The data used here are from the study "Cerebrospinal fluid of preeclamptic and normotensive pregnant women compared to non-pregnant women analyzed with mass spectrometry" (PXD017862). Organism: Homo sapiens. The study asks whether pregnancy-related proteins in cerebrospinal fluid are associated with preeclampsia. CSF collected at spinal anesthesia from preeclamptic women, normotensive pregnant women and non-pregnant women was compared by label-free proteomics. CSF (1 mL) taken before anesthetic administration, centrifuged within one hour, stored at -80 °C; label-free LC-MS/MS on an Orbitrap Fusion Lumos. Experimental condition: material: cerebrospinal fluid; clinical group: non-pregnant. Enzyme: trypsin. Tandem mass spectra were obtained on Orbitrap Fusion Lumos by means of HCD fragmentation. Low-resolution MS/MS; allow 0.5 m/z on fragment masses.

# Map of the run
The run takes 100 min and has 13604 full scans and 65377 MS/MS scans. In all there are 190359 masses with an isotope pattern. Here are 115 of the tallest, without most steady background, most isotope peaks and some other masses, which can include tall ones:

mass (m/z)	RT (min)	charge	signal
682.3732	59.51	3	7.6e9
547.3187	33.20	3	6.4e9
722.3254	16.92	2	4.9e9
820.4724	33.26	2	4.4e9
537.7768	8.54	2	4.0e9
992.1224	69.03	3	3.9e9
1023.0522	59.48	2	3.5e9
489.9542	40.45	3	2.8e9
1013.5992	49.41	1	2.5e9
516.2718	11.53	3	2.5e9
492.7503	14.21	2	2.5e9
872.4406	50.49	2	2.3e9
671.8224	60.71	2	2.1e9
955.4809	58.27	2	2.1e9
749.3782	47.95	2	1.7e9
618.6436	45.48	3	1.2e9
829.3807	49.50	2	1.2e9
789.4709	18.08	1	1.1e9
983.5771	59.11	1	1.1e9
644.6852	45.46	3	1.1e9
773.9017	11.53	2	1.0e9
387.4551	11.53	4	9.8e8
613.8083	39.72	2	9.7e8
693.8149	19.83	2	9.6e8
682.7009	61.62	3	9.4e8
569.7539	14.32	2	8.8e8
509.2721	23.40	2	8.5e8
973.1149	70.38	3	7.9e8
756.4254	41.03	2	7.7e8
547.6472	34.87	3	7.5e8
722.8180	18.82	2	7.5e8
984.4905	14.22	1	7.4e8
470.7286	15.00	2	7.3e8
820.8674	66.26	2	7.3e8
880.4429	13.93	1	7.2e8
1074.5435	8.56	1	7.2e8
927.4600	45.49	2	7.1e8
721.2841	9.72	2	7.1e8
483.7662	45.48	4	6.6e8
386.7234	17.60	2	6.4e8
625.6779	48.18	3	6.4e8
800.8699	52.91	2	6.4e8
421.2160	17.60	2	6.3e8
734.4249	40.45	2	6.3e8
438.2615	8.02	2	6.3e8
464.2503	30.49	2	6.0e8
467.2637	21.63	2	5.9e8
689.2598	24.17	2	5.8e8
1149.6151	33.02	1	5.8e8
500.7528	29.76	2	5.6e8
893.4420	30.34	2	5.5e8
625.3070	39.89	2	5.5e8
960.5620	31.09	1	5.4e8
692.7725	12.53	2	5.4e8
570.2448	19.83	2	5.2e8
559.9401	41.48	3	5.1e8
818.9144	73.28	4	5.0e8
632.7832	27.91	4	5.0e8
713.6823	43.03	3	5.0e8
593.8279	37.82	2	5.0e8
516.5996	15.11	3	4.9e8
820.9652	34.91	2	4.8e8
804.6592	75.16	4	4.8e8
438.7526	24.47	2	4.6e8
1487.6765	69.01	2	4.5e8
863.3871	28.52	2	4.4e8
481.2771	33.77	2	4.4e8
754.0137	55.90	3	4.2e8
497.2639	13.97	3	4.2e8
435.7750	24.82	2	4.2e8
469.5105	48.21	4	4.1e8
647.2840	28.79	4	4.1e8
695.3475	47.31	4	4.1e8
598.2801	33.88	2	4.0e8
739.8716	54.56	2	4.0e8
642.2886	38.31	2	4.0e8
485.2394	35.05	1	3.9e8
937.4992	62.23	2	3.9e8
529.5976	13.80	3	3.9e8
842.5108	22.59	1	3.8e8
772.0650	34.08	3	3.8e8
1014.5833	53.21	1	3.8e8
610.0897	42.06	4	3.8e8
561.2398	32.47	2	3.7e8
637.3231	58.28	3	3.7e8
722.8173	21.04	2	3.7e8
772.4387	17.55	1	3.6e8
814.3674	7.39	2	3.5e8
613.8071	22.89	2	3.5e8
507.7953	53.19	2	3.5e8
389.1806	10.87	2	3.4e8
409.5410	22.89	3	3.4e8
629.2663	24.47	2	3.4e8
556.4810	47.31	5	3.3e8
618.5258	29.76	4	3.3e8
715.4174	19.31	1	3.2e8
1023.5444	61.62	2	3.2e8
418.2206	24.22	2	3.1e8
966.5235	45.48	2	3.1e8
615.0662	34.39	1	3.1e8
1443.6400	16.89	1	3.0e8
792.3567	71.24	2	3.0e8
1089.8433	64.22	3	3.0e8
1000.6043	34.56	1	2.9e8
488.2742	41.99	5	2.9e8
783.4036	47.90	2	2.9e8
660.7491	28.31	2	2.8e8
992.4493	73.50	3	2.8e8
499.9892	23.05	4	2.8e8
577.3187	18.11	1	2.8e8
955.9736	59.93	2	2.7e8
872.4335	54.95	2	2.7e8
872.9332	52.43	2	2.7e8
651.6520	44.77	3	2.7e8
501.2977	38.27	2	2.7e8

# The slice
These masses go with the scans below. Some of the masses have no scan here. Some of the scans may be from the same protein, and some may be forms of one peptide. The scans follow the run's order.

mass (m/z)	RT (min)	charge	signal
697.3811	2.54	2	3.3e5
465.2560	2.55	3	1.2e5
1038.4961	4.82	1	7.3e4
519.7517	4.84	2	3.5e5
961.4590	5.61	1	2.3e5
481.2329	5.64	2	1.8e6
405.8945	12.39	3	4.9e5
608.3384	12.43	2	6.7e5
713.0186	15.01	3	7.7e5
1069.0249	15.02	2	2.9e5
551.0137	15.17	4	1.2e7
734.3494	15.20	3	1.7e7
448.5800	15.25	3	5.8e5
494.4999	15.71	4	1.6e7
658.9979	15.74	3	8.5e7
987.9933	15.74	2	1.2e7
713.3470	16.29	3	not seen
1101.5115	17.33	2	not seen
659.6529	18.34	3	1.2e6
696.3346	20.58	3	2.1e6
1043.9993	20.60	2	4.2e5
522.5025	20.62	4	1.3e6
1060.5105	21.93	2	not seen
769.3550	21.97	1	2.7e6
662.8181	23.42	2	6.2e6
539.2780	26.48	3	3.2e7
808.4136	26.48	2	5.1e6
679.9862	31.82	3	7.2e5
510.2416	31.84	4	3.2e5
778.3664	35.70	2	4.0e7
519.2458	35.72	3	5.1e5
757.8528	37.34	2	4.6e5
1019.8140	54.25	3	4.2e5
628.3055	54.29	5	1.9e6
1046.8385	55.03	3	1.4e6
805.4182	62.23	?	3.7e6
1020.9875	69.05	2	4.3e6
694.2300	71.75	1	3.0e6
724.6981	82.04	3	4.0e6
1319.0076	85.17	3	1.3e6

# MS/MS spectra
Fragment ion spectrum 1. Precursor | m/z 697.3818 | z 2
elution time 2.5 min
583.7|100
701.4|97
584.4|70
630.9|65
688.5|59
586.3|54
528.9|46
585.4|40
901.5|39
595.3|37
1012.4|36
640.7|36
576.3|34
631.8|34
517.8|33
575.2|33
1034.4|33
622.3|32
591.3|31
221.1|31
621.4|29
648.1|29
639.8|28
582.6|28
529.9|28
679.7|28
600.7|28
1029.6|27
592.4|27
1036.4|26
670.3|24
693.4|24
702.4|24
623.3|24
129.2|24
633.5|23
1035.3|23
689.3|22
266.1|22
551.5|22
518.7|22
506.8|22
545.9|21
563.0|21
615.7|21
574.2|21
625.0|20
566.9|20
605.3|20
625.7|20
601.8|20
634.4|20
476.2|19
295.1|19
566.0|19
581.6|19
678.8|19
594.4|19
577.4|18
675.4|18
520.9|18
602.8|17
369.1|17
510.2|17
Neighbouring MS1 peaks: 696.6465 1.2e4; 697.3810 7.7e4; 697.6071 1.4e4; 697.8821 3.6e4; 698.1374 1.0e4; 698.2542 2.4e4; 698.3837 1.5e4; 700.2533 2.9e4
Marked peaks: 129.2: y(1)-H2O | 476.2: y(5) or b(4)-NH3 | 576.3: b(5)-H2O | 583.7: y(11)++ | 594.4: b(5) | 648.1: y(12)++ | 675.4: b(6)-H2O | 688.5: prec-H2O++ | 693.4: b(6) | 701.4: y(7) | 702.4: y(7) 13C | 901.5: y(9) | 1029.6: y(10)
Possible sequences: {"VKHQTVPQNTGGK": "99%"}

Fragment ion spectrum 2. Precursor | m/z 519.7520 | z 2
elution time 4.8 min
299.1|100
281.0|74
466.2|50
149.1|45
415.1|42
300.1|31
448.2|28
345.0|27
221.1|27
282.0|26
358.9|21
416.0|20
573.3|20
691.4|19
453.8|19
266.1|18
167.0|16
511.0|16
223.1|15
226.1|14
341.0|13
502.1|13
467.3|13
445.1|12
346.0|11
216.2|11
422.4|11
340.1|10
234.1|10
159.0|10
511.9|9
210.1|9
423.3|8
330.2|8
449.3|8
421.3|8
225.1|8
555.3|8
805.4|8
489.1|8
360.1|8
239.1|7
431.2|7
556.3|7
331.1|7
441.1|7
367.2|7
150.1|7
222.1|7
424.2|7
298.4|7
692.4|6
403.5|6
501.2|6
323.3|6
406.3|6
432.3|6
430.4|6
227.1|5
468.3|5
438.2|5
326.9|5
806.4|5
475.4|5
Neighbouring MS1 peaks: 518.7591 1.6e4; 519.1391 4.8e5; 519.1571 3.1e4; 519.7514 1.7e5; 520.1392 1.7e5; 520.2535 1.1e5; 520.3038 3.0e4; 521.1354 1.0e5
Marked peaks: 234.1: y(3) | 266.1: b(2) | 330.2: y(4)-H2O | 367.2: b(3) | 438.2: a(4) | 448.2: b(4)-H2O | 466.2: b(4) | 467.3: b(4) 13C | 511.0: prec-H2O++ | 555.3: y(6)-H2O | 573.3: y(6) | 691.4: b(6) | 692.4: b(6) 13C | 805.4: b(7) | 806.4: b(7) 13C
Possible sequences: {"HQTVPQNTGG": "99%"}

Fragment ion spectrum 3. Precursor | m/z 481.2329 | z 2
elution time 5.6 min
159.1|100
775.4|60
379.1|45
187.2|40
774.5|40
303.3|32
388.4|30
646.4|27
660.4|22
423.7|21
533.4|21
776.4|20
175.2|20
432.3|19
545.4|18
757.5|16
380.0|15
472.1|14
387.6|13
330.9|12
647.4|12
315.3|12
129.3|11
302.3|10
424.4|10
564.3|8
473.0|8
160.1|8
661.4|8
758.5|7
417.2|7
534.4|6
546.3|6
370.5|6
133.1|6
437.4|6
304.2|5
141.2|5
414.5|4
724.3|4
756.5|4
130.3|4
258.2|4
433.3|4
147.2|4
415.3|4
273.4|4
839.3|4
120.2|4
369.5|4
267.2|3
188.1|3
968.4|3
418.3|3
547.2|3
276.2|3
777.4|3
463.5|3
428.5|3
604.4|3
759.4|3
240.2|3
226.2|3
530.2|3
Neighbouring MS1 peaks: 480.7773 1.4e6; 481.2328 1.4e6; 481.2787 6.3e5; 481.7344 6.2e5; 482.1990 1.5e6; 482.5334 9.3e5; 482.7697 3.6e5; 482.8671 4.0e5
Marked peaks: 159.1: a(2) | 175.2: y(1) | 187.2: b(2) | 273.4: y(4)++ | 302.3: b(3) | 303.3: y(2) | 330.9: y(5)++ | 388.4: y(6)++ | 417.2: b(4) | 423.7: y(7)++ | 432.3: y(3) | 433.3: y(3) 13C | 472.1: prec-H2O++ | 530.2: b(5) | 545.4: y(4) | 546.3: y(4) 13C | 660.4: y(5) | 661.4: y(5) 13C | 757.5: y(6)-H2O | 775.4: y(6) | 776.4: y(6) 13C
Possible sequences: {"DADDLQ[Deamidated]KR": "98%"}

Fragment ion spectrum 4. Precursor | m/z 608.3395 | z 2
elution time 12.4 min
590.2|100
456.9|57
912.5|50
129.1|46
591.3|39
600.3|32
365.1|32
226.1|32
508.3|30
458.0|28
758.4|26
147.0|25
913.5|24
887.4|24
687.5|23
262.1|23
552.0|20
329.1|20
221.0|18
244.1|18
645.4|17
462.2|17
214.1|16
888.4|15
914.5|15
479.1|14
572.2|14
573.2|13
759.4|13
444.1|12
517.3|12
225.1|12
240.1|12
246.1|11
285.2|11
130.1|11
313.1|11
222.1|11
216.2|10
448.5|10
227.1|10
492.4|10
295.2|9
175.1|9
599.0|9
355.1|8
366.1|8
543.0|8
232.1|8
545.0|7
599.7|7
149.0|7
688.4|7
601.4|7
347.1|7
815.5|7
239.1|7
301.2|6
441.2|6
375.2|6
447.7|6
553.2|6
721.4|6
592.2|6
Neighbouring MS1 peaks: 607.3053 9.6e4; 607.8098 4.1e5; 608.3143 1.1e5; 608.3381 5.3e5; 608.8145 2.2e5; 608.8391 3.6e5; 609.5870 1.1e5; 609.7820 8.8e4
Marked peaks: 175.1: y(1) | 246.1: y(2) | 301.2: a(3) | 329.1: b(3) | 375.2: y(3) | 441.2: b(4)-NH3 | 508.3: y(9)++ | 517.3: y(5) | 552.0: y(10)++ | 600.3: prec-NH3++ | 645.4: y(6) | 758.4: y(7) | 759.4: y(7) 13C | 887.4: y(8) | 888.4: y(8) 13C
Possible sequences: {"LSKELQAAQ[Deamidated]AR": "98%"}

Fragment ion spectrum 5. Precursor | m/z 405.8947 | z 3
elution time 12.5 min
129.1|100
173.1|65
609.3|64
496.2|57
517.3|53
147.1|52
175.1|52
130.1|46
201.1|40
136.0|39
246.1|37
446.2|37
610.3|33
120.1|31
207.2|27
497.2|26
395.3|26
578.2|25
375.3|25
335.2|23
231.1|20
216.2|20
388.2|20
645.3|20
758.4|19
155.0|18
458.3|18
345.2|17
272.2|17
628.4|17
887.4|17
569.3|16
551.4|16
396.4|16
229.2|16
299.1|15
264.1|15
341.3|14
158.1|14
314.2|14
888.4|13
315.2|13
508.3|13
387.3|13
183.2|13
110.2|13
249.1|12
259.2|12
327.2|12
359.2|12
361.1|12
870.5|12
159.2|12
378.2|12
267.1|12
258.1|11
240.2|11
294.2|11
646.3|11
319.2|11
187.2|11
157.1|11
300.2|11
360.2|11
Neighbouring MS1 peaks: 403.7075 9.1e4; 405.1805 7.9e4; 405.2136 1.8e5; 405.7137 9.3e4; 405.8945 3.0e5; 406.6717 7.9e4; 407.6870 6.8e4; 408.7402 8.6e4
The same neutral mass as scan 4, in a different charge state and at about the same time. The peaks in common include that scan's y(1), y(2), y(3), y(5), y(6), y(7), y(8) and y(9)++.
Marked peaks: 157.1: y(1)-H2O | 158.1: y(1)-NH3 | 173.1: a(2) | 175.1: y(1) | 201.1: b(2) | 246.1: y(2) | 259.2: y(5)++ | 375.3: y(3) | 446.2: y(4) | 458.3: b(4) | 508.3: y(9)++ | 517.3: y(5) | 645.3: y(6) | 758.4: y(7) | 870.5: y(8)-NH3 | 887.4: y(8)
Possible sequences: {"LSKELQAAQ[Deamidated]AR": "99%"}

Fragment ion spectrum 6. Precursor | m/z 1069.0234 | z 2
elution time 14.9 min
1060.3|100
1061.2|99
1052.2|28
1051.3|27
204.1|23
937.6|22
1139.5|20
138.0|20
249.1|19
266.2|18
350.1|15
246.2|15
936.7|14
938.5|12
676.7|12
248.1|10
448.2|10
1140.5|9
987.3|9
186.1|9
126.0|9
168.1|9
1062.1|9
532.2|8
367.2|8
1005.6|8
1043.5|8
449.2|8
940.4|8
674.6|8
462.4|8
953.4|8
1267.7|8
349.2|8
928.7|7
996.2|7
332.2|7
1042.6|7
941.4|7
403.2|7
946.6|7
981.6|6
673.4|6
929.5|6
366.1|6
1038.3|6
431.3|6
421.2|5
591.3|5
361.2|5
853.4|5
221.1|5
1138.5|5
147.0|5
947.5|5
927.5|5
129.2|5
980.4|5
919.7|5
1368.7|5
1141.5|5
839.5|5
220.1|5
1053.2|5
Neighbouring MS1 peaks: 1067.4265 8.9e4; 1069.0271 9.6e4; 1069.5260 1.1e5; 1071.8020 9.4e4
Marked peaks: 129.2: y(1)-H2O | 147.0: y(1) | 246.2: y(2) | 248.1: b(2)-H2O | 249.1: b(2)-NH3 | 266.2: b(2) | 349.2: b(3)-H2O | 350.1: b(3)-NH3 | 361.2: y(3) | 367.2: b(3) | 448.2: b(4)-H2O | 462.4: y(4) | 591.3: y(5) | 839.5: y(7) | 853.4: b(8)-NH3 | 936.7: y(17)++ | 953.4: y(8) | 980.4: b(9)-H2O | 981.6: b(9)-NH3 | 1060.3: prec-H2O++ | 1139.5: y(10) | 1140.5: y(10) 13C | 1267.7: y(11) | 1368.7: y(12)
Possible sequences: {"QHTVTTTTKGENFTETDVK": "99%"}

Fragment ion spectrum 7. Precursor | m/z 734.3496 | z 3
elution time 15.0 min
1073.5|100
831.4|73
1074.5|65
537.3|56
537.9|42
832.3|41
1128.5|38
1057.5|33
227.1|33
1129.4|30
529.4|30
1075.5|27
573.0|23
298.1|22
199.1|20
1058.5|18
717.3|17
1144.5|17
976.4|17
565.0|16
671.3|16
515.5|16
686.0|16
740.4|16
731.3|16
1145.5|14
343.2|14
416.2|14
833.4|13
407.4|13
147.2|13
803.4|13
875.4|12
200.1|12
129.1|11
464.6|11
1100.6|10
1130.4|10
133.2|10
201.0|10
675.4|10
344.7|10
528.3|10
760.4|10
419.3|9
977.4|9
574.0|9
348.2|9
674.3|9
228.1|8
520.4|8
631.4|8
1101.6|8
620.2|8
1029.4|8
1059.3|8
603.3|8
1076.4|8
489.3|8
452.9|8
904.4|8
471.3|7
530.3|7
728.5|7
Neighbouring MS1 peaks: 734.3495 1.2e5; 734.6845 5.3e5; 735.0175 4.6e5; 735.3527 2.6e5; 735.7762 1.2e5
Marked peaks: 129.1: y(1)-H2O | 147.2: y(1) | 343.2: y(3) | 416.2: b(7)++ | 471.3: y(4) | 520.4: b(9)-H2O++ | 529.4: b(9)++ | 537.3: y(9)++ | 565.0: b(10)++ | 573.0: y(10)++ | 631.4: y(5) | 671.3: b(6) | 686.0: y(12)++ | 728.5: prec-H2O+++ | 760.4: y(6) | 803.4: a(7) | 831.4: b(7) | 832.3: b(7) 13C | 875.4: y(7) | 976.4: y(8) | 977.4: y(8) 13C | 1057.5: b(9) | 1058.5: b(9) 13C | 1073.5: y(9) | 1074.5: y(9) 13C | 1128.5: b(10) | 1129.4: b(10) 13C | 1144.5: y(10) | 1145.5: y(10) 13C
Possible sequences: {"NLREGTC[Carbamidomethyl]PEAPTDEC[Carbamidomethyl]KPVK": "99%"}

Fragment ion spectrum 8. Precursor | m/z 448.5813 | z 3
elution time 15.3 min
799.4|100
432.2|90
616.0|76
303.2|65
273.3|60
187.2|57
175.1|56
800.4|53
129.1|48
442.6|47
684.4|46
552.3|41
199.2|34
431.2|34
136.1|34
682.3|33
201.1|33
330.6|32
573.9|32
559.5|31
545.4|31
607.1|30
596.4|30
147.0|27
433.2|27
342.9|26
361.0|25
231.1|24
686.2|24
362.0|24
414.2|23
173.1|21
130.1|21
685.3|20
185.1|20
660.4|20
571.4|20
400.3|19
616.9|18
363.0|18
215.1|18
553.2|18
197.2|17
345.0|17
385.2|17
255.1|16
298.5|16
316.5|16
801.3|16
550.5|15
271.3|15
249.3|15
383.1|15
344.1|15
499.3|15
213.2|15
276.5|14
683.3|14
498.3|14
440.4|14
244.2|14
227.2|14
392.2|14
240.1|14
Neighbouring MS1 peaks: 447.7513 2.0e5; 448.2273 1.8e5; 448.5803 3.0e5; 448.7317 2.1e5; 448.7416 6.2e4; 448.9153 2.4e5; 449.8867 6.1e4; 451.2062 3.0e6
Against scan 3, this peptide measures about 382.27 Da heavier. Recurring here: that scan's y(1), y(2), y(3), y(4), y(4)++, y(5) and y(5)++. Moved by the same mass: scan 3's b(3) to 684.4 (b(6) here), b(4) to 799.4 (b(7) here).
Marked peaks: 175.1: y(1) | 199.2: a(2) | 227.2: b(2) | 273.3: y(4)++ | 303.2: y(2) | 330.6: y(5)++ | 342.9: b(6)++ | 400.3: b(7)++ | 414.2: y(3)-H2O | 432.2: y(3) | 433.2: y(3) 13C | 442.6: prec-H2O+++ | 498.3: b(4) | 545.4: y(4) | 559.5: y(9)++ | 616.0: y(10)++ | 660.4: y(5) | 684.4: b(6) | 685.3: b(6) 13C | 799.4: b(7) | 800.4: b(7) 13C
Possible sequences: {"LLRDADDLQ[Deamidated]KR": "98%"}

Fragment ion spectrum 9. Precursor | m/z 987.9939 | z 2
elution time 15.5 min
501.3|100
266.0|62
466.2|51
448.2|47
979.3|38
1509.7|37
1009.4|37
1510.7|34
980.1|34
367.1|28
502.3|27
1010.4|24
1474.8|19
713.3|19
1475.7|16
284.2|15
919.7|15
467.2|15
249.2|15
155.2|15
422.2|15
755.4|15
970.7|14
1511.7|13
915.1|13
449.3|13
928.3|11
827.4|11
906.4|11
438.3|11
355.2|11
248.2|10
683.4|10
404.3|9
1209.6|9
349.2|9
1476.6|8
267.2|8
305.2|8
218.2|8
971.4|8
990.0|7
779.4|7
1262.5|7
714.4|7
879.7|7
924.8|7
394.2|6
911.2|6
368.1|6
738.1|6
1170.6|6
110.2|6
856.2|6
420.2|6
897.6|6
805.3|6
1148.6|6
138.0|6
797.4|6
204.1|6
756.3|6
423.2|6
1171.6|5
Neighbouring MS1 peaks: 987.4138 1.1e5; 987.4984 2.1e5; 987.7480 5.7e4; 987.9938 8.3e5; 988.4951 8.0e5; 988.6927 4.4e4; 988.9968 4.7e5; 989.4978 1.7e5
Against scan 2, this peptide measures about 936.48 Da heavier. Shared peaks include scan 2's b(2), b(3), b(4) and b(7). Moved by the same mass: that scan's y(3) to 1170.6 (y(11) here), y(6) to 1509.7 (y(14) here).
Marked peaks: 218.2: y(2) | 248.2: b(2)-H2O | 249.2: b(2)-NH3 | 266.0: b(2) | 349.2: b(3)-H2O | 367.1: b(3) | 368.1: b(3) 13C | 404.3: y(3) | 438.3: a(4) | 448.2: b(4)-H2O | 466.2: b(4) | 467.2: b(4) 13C | 501.3: y(4) | 502.3: y(4) 13C | 713.3: y(6) | 714.4: y(6) 13C | 755.4: y(14)++ | 805.3: b(7) | 827.4: y(7) | 906.4: b(8) | 915.1: b(17)++ | 919.7: y(17)++ | 979.3: prec-H2O++ | 1148.6: b(11) | 1170.6: y(11) | 1171.6: y(11) 13C | 1262.5: b(12) | 1474.8: b(14) | 1475.7: b(14) 13C | 1509.7: y(14) | 1510.7: y(14) 13C
Possible sequences: {"HQTVPQNTGGKNPDPWAK": "99%"}

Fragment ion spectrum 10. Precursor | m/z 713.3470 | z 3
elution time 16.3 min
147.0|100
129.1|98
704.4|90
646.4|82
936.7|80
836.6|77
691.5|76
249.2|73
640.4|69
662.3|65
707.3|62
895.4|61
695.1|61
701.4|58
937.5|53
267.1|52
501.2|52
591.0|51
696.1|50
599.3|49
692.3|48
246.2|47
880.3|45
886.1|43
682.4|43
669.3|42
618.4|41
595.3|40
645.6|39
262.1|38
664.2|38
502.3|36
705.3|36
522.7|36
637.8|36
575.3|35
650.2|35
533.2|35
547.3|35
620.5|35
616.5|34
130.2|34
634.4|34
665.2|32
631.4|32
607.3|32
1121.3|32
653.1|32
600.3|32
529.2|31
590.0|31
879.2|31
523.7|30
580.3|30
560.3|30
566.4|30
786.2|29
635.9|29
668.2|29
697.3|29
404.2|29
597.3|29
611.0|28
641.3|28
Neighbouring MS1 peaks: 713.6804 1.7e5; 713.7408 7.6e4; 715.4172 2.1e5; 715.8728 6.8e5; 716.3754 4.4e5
Against scan 6, the neutral mass is about 0.99 Da heavier. Recurring here: scan 6's y(1), y(2) and y(17)++.
Marked peaks: 129.1: y(1)-H2O | 147.0: y(1) | 246.2: y(2) | 267.1: b(2) | 529.2: b(10)++ | 591.0: y(5) or y(16)+++ | 634.4: y(11)++ | 650.2: b(12)++ | 669.3: b(6) | 707.3: prec-H2O+++ | 786.2: y(14)++ | 836.6: y(15)++ | 886.1: y(16)++ | 936.7: y(17)++
Possible sequences: {"Q[Deamidated]HTVTTTTKGENFTETDVK": "98%"}

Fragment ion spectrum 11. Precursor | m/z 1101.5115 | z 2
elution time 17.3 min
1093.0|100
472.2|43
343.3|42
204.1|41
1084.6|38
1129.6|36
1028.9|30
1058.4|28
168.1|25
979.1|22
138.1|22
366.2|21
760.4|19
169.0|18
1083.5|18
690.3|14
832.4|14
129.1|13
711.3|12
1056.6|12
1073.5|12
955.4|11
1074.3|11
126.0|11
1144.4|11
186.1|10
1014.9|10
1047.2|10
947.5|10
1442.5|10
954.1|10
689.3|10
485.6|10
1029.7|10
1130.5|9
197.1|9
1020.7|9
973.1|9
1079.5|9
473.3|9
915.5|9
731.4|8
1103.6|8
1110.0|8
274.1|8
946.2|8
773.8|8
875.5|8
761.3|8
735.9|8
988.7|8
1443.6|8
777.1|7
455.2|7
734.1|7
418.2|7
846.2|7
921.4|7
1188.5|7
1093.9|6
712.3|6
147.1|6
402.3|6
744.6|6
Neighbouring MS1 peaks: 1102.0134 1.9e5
Marked peaks: 129.1: y(1)-H2O | 147.1: y(1) | 343.3: y(3) | 760.4: y(6) | 761.3: y(6) 13C | 832.4: b(7) | 875.5: y(7) | 1058.4: b(9) | 1073.5: y(9) | 1093.0: prec-H2O++ | 1129.6: b(10) | 1130.5: b(10) 13C | 1144.4: y(10) | 1442.5: b(13) | 1443.6: b(13) 13C
Possible sequences: {"N[Deamidated]LREGTC[Carbamidomethyl]PEAPTDEC[Carbamidomethyl]KPVK": "40%"}

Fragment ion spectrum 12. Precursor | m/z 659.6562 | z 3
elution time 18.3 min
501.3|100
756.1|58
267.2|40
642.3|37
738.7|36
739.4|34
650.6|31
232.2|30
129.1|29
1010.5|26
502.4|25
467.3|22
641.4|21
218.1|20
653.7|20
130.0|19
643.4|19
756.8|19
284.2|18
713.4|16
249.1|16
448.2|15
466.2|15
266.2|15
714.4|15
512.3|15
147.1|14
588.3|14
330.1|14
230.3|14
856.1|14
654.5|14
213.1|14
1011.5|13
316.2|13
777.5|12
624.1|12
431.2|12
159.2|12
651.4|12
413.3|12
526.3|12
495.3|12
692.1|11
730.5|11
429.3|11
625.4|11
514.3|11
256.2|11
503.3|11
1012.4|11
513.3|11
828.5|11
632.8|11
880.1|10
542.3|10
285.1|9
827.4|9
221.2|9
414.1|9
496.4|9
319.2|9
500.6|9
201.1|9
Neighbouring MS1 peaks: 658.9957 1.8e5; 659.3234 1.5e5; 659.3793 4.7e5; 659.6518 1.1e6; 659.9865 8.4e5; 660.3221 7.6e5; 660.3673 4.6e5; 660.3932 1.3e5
Against scan 9, the neutral mass is about 1.97 Da heavier. Shared peaks include that scan's b(2), b(4), y(2), y(4), y(6) and y(7).
Marked peaks: 129.1: y(1)-H2O | 147.1: y(1) | 159.2: W immonium | 201.1: y(2)-NH3 | 218.1: y(2) | 249.1: b(2)-NH3 | 266.2: b(2) | 466.2: b(4) | 501.3: y(4) | 502.4: y(4) 13C | 632.8: b(12)++ | 653.7: prec-H2O+++ | 713.4: y(6) | 738.7: b(14)++ | 756.1: y(14)++ | 827.4: y(7)
Possible sequences: {"HQTVPQ[Deamidated]N[Deamidated]TGGKNPDPWAK": "65%", "HQTVPQN[Deamidated]TGGKNPDPWAK as its M+1 isotope": "20%", "HQ[Deamidated]TVPQN[Deamidated]TGGKNPDPWAK": "5%"}

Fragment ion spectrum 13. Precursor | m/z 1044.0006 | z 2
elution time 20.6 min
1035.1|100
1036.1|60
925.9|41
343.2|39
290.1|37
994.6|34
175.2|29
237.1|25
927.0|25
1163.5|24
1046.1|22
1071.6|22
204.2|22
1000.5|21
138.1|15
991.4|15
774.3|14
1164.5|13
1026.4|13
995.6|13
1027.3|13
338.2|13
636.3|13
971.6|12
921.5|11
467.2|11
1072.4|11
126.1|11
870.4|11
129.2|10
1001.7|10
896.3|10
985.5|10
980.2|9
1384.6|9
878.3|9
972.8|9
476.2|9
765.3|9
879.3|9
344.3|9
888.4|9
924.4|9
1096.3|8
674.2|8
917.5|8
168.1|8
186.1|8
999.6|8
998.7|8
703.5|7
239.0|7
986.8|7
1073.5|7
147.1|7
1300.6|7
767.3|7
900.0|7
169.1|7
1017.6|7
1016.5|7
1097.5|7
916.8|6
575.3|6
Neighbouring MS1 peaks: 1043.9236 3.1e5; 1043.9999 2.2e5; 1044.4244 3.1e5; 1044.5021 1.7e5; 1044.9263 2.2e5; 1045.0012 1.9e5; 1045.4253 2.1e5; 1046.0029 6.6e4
Marked peaks: 129.2: y(1)-H2O | 147.1: y(1) | 343.2: y(3) | 703.5: y(6) | 774.3: b(7) | 921.5: b(17)++ or y(17)-H2O++ | 998.7: y(9)-H2O | 999.6: y(9)-NH3 | 1000.5: b(9) | 1016.5: y(9) | 1035.1: prec-H2O++ | 1071.6: b(10) | 1072.4: b(10) 13C | 1384.6: b(13)
Possible sequences: {"NLREGTCPEAPTDECKPVK": "90%"}

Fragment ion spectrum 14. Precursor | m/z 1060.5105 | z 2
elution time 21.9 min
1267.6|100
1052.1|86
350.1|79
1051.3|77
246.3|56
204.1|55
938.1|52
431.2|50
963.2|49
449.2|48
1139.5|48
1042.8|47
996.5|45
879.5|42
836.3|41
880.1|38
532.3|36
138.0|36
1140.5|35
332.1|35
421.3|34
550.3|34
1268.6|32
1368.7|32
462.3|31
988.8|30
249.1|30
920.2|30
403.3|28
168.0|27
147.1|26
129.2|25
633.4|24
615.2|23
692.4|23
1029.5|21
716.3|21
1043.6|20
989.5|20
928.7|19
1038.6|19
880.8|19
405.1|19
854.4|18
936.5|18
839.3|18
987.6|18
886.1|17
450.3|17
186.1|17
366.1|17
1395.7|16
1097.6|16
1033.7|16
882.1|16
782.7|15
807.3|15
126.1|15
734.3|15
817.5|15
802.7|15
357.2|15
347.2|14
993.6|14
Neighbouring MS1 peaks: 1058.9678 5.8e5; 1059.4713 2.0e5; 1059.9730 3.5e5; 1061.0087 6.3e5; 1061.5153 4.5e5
Relative to scan 6, this peptide measures about 17.03 Da lighter. The peaks in common include scan 6's y(1), y(2), y(4), y(7), y(10), y(11) and y(12). Shifted by that mass: scan 6's b(2) to 249.1, b(3) to 350.1.
Marked peaks: 147.1: y(1) | 246.3: y(2) | 249.1: b(2) | 332.1: b(3)-H2O | 350.1: b(3) | 431.2: b(4)-H2O | 449.2: b(4) | 450.3: b(4) 13C | 462.3: y(4) | 532.3: b(5)-H2O | 550.3: b(5) | 633.4: b(6)-H2O | 692.4: y(6) | 734.3: b(7)-H2O | 836.3: b(8)-NH3 or y(15)++ | 839.3: y(7) | 886.1: y(16)++ | 936.5: y(17)++ or y(8)-NH3 | 938.1: b(17)++ | 987.6: b(18)++ | 1038.6: b(10) | 1051.3: prec-H2O++ | 1139.5: y(10) | 1140.5: y(10) 13C | 1267.6: y(11) | 1268.6: y(11) 13C | 1368.7: y(12)
Possible sequences: {"[Gln->pyro-Glu]-QHTVTTTTKGENFTETDVK": "99%"}

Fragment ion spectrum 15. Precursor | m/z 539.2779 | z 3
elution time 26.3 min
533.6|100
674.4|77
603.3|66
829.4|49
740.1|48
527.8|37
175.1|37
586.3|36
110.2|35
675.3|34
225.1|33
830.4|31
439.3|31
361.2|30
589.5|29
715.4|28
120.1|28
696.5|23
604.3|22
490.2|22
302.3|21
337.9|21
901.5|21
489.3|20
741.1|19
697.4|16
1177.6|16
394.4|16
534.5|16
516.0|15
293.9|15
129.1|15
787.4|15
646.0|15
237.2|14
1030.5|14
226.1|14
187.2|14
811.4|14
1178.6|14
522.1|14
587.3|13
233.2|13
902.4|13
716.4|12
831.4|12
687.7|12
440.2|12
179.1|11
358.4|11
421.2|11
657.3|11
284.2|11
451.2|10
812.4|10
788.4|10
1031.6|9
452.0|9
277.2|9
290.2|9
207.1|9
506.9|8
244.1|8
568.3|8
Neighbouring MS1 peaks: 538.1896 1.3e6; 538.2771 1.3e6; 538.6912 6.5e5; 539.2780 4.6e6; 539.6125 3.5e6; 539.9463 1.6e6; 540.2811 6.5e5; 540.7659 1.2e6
Marked peaks: 110.2: H immonium | 120.1: F immonium | 175.1: y(1) | 207.1: b(2)-H2O | 225.1: b(2) | 290.2: y(2) | 293.9: b(5)++ | 302.3: y(5)++ | 337.9: y(6)++ | 358.4: b(6)++ | 361.2: y(3) | 394.4: y(7)++ | 421.2: b(4)-H2O | 439.3: b(4) | 440.2: b(4) 13C | 451.2: y(8)++ | 489.3: y(4) | 506.9: y(9)-H2O++ | 516.0: y(9)++ | 533.6: prec-H2O+++ | 568.3: b(5)-H2O | 586.3: b(5) | 587.3: b(5) 13C | 589.5: y(10)++ | 603.3: y(5) | 604.3: y(5) 13C | 646.0: y(11)++ | 657.3: y(6)-NH3 | 674.4: y(6) | 675.3: y(6) 13C | 696.5: y(12)++ | 715.4: b(6) | 716.4: b(6) 13C | 740.1: y(13)++ | 787.4: y(7) | 788.4: y(7) 13C | 811.4: b(7)-H2O | 829.4: b(7) | 830.4: b(7) 13C | 901.5: y(8) | 902.4: y(8) 13C | 1030.5: y(9) | 1031.6: y(9) 13C | 1177.6: y(10) | 1178.6: y(10) 13C
Possible sequences: {"HSTIFENLANKADR": "99%"}

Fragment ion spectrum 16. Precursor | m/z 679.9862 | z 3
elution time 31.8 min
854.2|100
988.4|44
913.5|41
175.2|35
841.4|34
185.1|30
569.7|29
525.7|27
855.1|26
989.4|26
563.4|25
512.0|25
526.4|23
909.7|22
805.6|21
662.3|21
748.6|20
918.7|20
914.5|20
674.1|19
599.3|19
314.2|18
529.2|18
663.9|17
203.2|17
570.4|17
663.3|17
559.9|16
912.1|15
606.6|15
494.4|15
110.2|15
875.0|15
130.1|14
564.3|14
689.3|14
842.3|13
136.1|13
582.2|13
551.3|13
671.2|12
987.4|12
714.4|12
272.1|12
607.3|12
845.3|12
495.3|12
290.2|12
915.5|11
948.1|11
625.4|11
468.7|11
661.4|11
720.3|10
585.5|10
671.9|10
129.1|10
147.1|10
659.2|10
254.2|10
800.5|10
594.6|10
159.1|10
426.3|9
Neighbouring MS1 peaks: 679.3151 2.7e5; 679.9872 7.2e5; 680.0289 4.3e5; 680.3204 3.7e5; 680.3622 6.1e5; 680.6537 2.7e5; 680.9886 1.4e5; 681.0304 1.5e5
Marked peaks: 110.2: H immonium | 136.1: Y immonium | 175.2: y(1) | 272.1: y(2)-H2O | 290.2: y(2) | 525.7: b(10)++ | 563.4: y(9)++ | 582.2: y(4) | 599.3: b(11)++ | 674.1: prec-H2O+++ | 800.5: b(8) | 841.4: y(7) | 842.3: y(7) 13C | 875.0: b(16)++ | 912.1: y(15)++ | 913.5: b(9) | 914.5: b(9) 13C | 988.4: y(8) | 989.4: y(8) 13C
Possible sequences: {"GSAMSRPIIHFGSDYEDR": "99%"}

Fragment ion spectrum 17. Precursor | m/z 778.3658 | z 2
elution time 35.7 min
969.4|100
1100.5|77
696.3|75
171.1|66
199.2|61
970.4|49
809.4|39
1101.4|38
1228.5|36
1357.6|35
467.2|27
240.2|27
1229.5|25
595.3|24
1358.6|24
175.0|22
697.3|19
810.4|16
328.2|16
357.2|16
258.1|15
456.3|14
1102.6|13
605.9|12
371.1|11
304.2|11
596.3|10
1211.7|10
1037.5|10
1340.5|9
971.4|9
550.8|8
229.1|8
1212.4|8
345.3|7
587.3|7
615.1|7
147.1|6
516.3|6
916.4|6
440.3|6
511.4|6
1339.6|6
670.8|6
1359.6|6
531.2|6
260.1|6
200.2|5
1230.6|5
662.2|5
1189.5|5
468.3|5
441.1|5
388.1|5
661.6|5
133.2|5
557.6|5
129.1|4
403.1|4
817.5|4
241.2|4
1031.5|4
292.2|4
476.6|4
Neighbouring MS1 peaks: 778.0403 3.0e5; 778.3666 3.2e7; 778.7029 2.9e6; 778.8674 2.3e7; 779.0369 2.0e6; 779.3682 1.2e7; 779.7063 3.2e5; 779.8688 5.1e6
Marked peaks: 171.1: a(2) | 175.0: y(1) | 199.2: b(2) | 304.2: y(2) | 328.2: b(3) | 456.3: b(4) | 467.2: y(3) | 468.3: y(3) 13C | 550.8: y(8)++ | 587.3: b(5) | 595.3: y(4) | 596.3: y(4) 13C | 605.9: y(9)-H2O++ | 696.3: y(5) | 697.3: y(5) 13C | 809.4: y(6) | 810.4: y(6) 13C | 969.4: y(7) | 970.4: y(7) 13C | 1100.5: y(8) | 1101.4: y(8) 13C | 1228.5: y(9) | 1229.5: y(9) 13C | 1339.6: y(10)-H2O | 1340.5: y(10)-NH3 | 1357.6: y(10) | 1358.6: y(10) 13C
Possible sequences: {"VVEQMC[Carbamidomethyl]ITQYER": "99%"}

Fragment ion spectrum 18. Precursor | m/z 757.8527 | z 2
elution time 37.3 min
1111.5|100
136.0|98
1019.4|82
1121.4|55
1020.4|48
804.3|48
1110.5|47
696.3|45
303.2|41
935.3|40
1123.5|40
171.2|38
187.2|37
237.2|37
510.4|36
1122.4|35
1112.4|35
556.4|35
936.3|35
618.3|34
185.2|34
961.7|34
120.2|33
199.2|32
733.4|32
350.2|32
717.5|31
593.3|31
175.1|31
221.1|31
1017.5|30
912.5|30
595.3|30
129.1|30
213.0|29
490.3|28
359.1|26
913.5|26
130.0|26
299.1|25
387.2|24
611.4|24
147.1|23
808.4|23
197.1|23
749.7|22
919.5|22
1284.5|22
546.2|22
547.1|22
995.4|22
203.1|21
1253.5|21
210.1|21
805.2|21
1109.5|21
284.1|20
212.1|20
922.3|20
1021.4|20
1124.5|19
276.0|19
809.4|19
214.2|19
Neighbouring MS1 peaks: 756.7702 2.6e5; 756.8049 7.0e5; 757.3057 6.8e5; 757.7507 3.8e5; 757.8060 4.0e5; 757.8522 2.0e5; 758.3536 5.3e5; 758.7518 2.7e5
Compared with scan 17, this peptide measures about 41.03 Da lighter. Recurring here: scan 17's b(2), y(1), y(4) and y(5).
Marked peaks: 136.0: Y immonium | 171.2: a(2) | 175.1: y(1) | 199.2: b(2) | 595.3: y(4) | 696.3: y(5) | 912.5: y(7)
Possible sequences: {"VVEQM[Oxidation]CITQYER": "90%"}

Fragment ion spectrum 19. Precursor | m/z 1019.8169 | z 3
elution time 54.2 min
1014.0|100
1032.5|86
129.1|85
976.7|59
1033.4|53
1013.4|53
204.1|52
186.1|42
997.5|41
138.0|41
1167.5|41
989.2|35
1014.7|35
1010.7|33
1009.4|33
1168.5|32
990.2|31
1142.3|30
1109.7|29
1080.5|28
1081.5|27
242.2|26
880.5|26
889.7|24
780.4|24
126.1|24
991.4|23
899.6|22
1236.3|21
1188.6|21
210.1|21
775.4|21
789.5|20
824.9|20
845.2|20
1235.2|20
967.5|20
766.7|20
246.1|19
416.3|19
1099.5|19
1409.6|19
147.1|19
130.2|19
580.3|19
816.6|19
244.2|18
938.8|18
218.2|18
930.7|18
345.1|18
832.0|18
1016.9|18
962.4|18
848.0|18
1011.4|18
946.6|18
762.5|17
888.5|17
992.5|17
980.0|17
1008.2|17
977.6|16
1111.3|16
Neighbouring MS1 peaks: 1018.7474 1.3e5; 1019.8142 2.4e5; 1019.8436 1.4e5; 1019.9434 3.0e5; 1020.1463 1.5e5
Marked peaks: 129.1: y(1)-H2O | 147.1: y(1) | 218.2: y(2) | 242.2: b(2) | 345.1: b(3) | 416.3: y(4)-H2O | 775.4: b(6) | 780.4: b(14)++ | 845.2: b(15)++ or b(7)-NH3 | 880.5: y(8) | 989.2: b(18)++ | 1009.4: y(9) | 1014.0: prec-H2O+++ | 1080.5: y(10) | 1142.3: y(22)++ | 1167.5: y(11) | 1168.5: y(11) 13C | 1235.2: y(23)++
Possible sequences: {"LKCDEWSVNSVGKIECVSAETTEDCIAK": "90%"}

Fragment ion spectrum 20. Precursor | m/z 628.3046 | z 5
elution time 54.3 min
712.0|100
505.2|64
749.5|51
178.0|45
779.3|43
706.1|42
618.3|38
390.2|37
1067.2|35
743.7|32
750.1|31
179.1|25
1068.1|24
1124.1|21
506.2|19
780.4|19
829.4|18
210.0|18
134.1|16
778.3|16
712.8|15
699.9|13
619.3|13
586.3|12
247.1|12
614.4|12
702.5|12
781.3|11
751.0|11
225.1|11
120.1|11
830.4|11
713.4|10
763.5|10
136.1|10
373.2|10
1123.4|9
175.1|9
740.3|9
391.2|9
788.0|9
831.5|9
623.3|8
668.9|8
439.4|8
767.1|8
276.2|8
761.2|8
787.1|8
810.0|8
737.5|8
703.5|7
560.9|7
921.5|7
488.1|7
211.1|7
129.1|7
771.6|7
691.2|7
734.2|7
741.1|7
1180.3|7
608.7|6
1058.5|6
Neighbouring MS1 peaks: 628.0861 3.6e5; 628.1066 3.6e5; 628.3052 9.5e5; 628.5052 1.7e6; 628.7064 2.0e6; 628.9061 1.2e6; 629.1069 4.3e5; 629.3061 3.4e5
Marked peaks: 120.1: F immonium | 136.1: Y immonium | 175.1: y(1) | 225.1: b(2) | 276.2: y(2) | 373.2: y(3)-NH3 | 390.2: y(3) | 391.2: y(3) 13C | 505.2: y(4) | 506.2: y(4) 13C | 586.3: b(5) | 618.3: y(5) | 619.3: y(5) 13C | 712.0: b(18)+++ | 778.3: y(6) | 829.4: b(7) | 830.4: b(7) 13C | 921.5: b(16)++ | 1058.5: b(18)-H2O++ | 1124.1: b(19)++
Possible sequences: {"HSTIFENLAN[Deamidated]KADRDQYELLC[Carbamidomethyl]LDNTR": "40%", "HSTIFENLANKADRDQ[Deamidated]YELLC[Carbamidomethyl]LDNTR": "30%", "HSTIFENLANKADR[Deamidated]DQYELLC[Carbamidomethyl]LDNTR": "15%", "HSTIFEN[Deamidated]LANKADRDQYELLC[Carbamidomethyl]LDNTR": "10%"}

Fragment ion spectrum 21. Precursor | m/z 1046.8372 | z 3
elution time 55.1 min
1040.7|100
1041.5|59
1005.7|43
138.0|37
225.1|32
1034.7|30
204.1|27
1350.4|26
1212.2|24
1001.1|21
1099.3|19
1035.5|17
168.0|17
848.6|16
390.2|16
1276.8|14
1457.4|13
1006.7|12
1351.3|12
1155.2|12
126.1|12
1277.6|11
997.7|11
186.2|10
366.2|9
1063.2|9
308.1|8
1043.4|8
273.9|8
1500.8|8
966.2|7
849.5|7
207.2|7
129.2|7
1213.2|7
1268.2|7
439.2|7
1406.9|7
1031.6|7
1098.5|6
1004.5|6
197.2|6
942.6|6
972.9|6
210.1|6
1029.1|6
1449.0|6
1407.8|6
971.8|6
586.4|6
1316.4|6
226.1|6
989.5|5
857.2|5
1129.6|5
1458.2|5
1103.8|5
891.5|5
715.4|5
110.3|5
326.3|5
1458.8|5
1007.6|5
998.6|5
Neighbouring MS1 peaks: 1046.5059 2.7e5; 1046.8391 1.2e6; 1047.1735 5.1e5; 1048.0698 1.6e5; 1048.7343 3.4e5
Marked peaks: 197.2: a(2) | 207.2: b(2)-H2O | 225.1: b(2) | 308.1: b(3)-H2O | 326.3: b(3) | 390.2: y(3) | 439.2: b(4) | 586.4: b(5) | 715.4: b(6) | 848.6: y(13)++ or b(15)-H2O++ | 891.5: y(7) | 942.6: b(8) | 1001.1: y(25)+++ | 1004.5: y(8) | 1005.7: y(16)++ | 1040.7: prec-H2O+++ | 1063.2: y(17)++ | 1098.5: y(18)++ | 1155.2: y(19)++ | 1212.2: y(20)++ | 1276.8: y(21)++ | 1350.4: y(22)++ | 1457.4: y(24)++ | 1500.8: y(25)++
Possible sequences: {"HSTIFENLAN[Deamidated]KADRDQYELLC[Carbamidomethyl]LDNTR as its M+1 isotope": "90%"}

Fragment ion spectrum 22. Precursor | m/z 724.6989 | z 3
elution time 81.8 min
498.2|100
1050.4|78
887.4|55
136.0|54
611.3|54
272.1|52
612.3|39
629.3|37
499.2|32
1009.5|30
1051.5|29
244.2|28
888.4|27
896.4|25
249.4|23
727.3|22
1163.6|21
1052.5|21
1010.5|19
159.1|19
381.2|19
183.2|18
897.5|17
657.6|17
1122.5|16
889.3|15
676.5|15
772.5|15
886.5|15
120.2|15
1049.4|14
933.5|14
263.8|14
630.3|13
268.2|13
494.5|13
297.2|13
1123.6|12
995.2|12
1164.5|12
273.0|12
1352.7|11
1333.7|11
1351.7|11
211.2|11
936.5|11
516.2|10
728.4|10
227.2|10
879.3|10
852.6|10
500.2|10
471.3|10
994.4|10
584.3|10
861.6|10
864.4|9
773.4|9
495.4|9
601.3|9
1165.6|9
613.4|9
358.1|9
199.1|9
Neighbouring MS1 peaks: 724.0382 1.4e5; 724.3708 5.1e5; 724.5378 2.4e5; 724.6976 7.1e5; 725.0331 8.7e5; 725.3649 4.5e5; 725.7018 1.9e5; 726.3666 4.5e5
Marked peaks: nothing assigned
Possible sequences: unassigned

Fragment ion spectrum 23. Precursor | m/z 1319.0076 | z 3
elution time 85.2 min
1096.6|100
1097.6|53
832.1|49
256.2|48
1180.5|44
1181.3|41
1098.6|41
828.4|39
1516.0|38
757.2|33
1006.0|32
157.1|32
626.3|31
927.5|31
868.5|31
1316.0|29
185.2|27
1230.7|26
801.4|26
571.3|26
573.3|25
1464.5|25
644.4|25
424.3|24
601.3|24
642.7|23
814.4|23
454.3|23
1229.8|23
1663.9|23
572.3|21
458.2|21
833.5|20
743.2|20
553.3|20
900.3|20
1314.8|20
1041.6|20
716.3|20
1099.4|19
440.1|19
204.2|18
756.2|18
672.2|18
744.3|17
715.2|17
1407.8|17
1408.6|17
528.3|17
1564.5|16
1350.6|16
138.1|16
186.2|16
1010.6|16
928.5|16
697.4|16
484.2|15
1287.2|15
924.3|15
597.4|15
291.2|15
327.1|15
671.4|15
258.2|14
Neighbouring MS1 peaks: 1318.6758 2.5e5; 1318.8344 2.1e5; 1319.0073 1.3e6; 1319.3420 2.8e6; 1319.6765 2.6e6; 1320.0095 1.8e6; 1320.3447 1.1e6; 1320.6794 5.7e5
Marked peaks: 157.1: a(2) | 185.2: b(2) | 256.2: b(3) | 291.2: y(3) | 327.1: b(4) | 424.3: b(5)-H2O | 454.3: y(4) | 553.3: b(6)-H2O | 571.3: b(6) | 601.3: y(5) | 801.4: y(7) | 828.4: b(9) | 832.1: y(15)++ | 900.3: y(8) | 924.3: y(17)++ | 927.5: b(10) | 928.5: b(10) 13C | 1096.6: y(10) | 1097.6: y(10) 13C | 1180.5: y(21)++ | 1229.8: y(22)++ | 1314.8: y(24)++ | 1350.6: y(25)++ | 1407.8: y(26)++ | 1464.5: y(27)++ | 1564.5: y(29)++
Possible sequences: {"AIAAN[Deamidated]EADAVTLDAGLVYDAYLAPNNLKPVVAEFYGSK": "95%"}

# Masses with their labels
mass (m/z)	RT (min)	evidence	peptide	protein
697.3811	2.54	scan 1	VKHQTVPQNTGGK	TF
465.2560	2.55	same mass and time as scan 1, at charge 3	VKHQTVPQNTGGK	TF
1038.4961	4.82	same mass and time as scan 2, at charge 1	HQTVPQNTGG	TF
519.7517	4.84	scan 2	HQTVPQNTGG	TF
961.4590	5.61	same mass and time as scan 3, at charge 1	DADDLQ[Deamidated]KR	APOE
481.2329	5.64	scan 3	DADDLQ[Deamidated]KR	APOE
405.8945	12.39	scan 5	LSKELQAAQ[Deamidated]AR	APOE
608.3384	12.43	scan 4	LSKELQAAQ[Deamidated]AR	APOE
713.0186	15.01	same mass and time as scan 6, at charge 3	QHTVTTTTKGENFTETDVK	PRNP
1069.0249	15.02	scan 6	QHTVTTTTKGENFTETDVK	PRNP
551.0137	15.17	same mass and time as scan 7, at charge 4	NLREGTC[Carbamidomethyl]PEAPTDEC[Carbamidomethyl]KPVK	TF
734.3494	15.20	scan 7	NLREGTC[Carbamidomethyl]PEAPTDEC[Carbamidomethyl]KPVK	TF
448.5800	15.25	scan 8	LLRDADDLQ[Deamidated]KR	APOE
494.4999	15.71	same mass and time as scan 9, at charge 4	HQTVPQNTGGKNPDPWAK	TF
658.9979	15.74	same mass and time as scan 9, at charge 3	HQTVPQNTGGKNPDPWAK	TF
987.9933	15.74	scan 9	HQTVPQNTGGKNPDPWAK	TF
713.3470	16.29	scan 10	Q[Deamidated]HTVTTTTKGENFTETDVK	PRNP
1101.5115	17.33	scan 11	N[Deamidated]LREGTC[Carbamidomethyl]PEAPTDEC[Carbamidomethyl]KPVK (only a guess)	TF, if the peptide is right
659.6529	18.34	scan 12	HQTVPQ[Deamidated]N[Deamidated]TGGKNPDPWAK (modification uncertain)	TF
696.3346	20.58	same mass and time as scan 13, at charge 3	NLREGTCPEAPTDECKPVK	TF
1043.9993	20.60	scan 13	NLREGTCPEAPTDECKPVK	TF
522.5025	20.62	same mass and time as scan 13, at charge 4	NLREGTCPEAPTDECKPVK	TF
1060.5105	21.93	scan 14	[Gln->pyro-Glu]-QHTVTTTTKGENFTETDVK	PRNP
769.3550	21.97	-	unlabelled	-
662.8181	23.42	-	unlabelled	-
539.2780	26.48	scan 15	HSTIFENLANKADR	TF
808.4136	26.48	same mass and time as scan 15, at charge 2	HSTIFENLANKADR	TF
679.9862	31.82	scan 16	GSAMSRPIIHFGSDYEDR	PRNP
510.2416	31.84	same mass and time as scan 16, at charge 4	GSAMSRPIIHFGSDYEDR	PRNP
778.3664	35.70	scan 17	VVEQMC[Carbamidomethyl]ITQYER	PRNP
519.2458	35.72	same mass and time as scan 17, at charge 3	VVEQMC[Carbamidomethyl]ITQYER	PRNP
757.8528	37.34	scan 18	VVEQM[Oxidation]CITQYER	PRNP
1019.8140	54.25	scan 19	LKCDEWSVNSVGKIECVSAETTEDCIAK	TF
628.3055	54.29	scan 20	HSTIFENLAN[Deamidated]KADRDQYELLC[Carbamidomethyl]LDNTR (site uncertain)	TF
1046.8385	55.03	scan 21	HSTIFENLAN[Deamidated]KADRDQYELLC[Carbamidomethyl]LDNTR as its M+1 isotope	TF
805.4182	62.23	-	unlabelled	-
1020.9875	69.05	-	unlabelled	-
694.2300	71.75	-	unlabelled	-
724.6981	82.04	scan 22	unlabelled	-
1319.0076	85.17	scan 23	AIAAN[Deamidated]EADAVTLDAGLVYDAYLAPNNLKPVVAEFYGSK	TF

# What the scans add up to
- Scans 1, 2, 7, 9, 12, 13, 15, 19, 20, 21 and 23: 8 peptides of Serotransferrin (TF, P02787). These scans cover residues 70-107, 226-251, 344-362, 372-399 and 552-571 of its 698 residues. Scan 11 may belong here too.
- Scans 3, 4, 5 and 8: 3 peptides of Apolipoprotein E (APOE, P02649). These scans cover residues 111-121 and 166-176 of its 317 residues.
- Scans 6, 10, 14, 16, 17 and 18: 3 peptides of Major prion protein (PRNP, P04156). These scans cover residues 131-148, 186-204 and 209-220 of its 253 residues.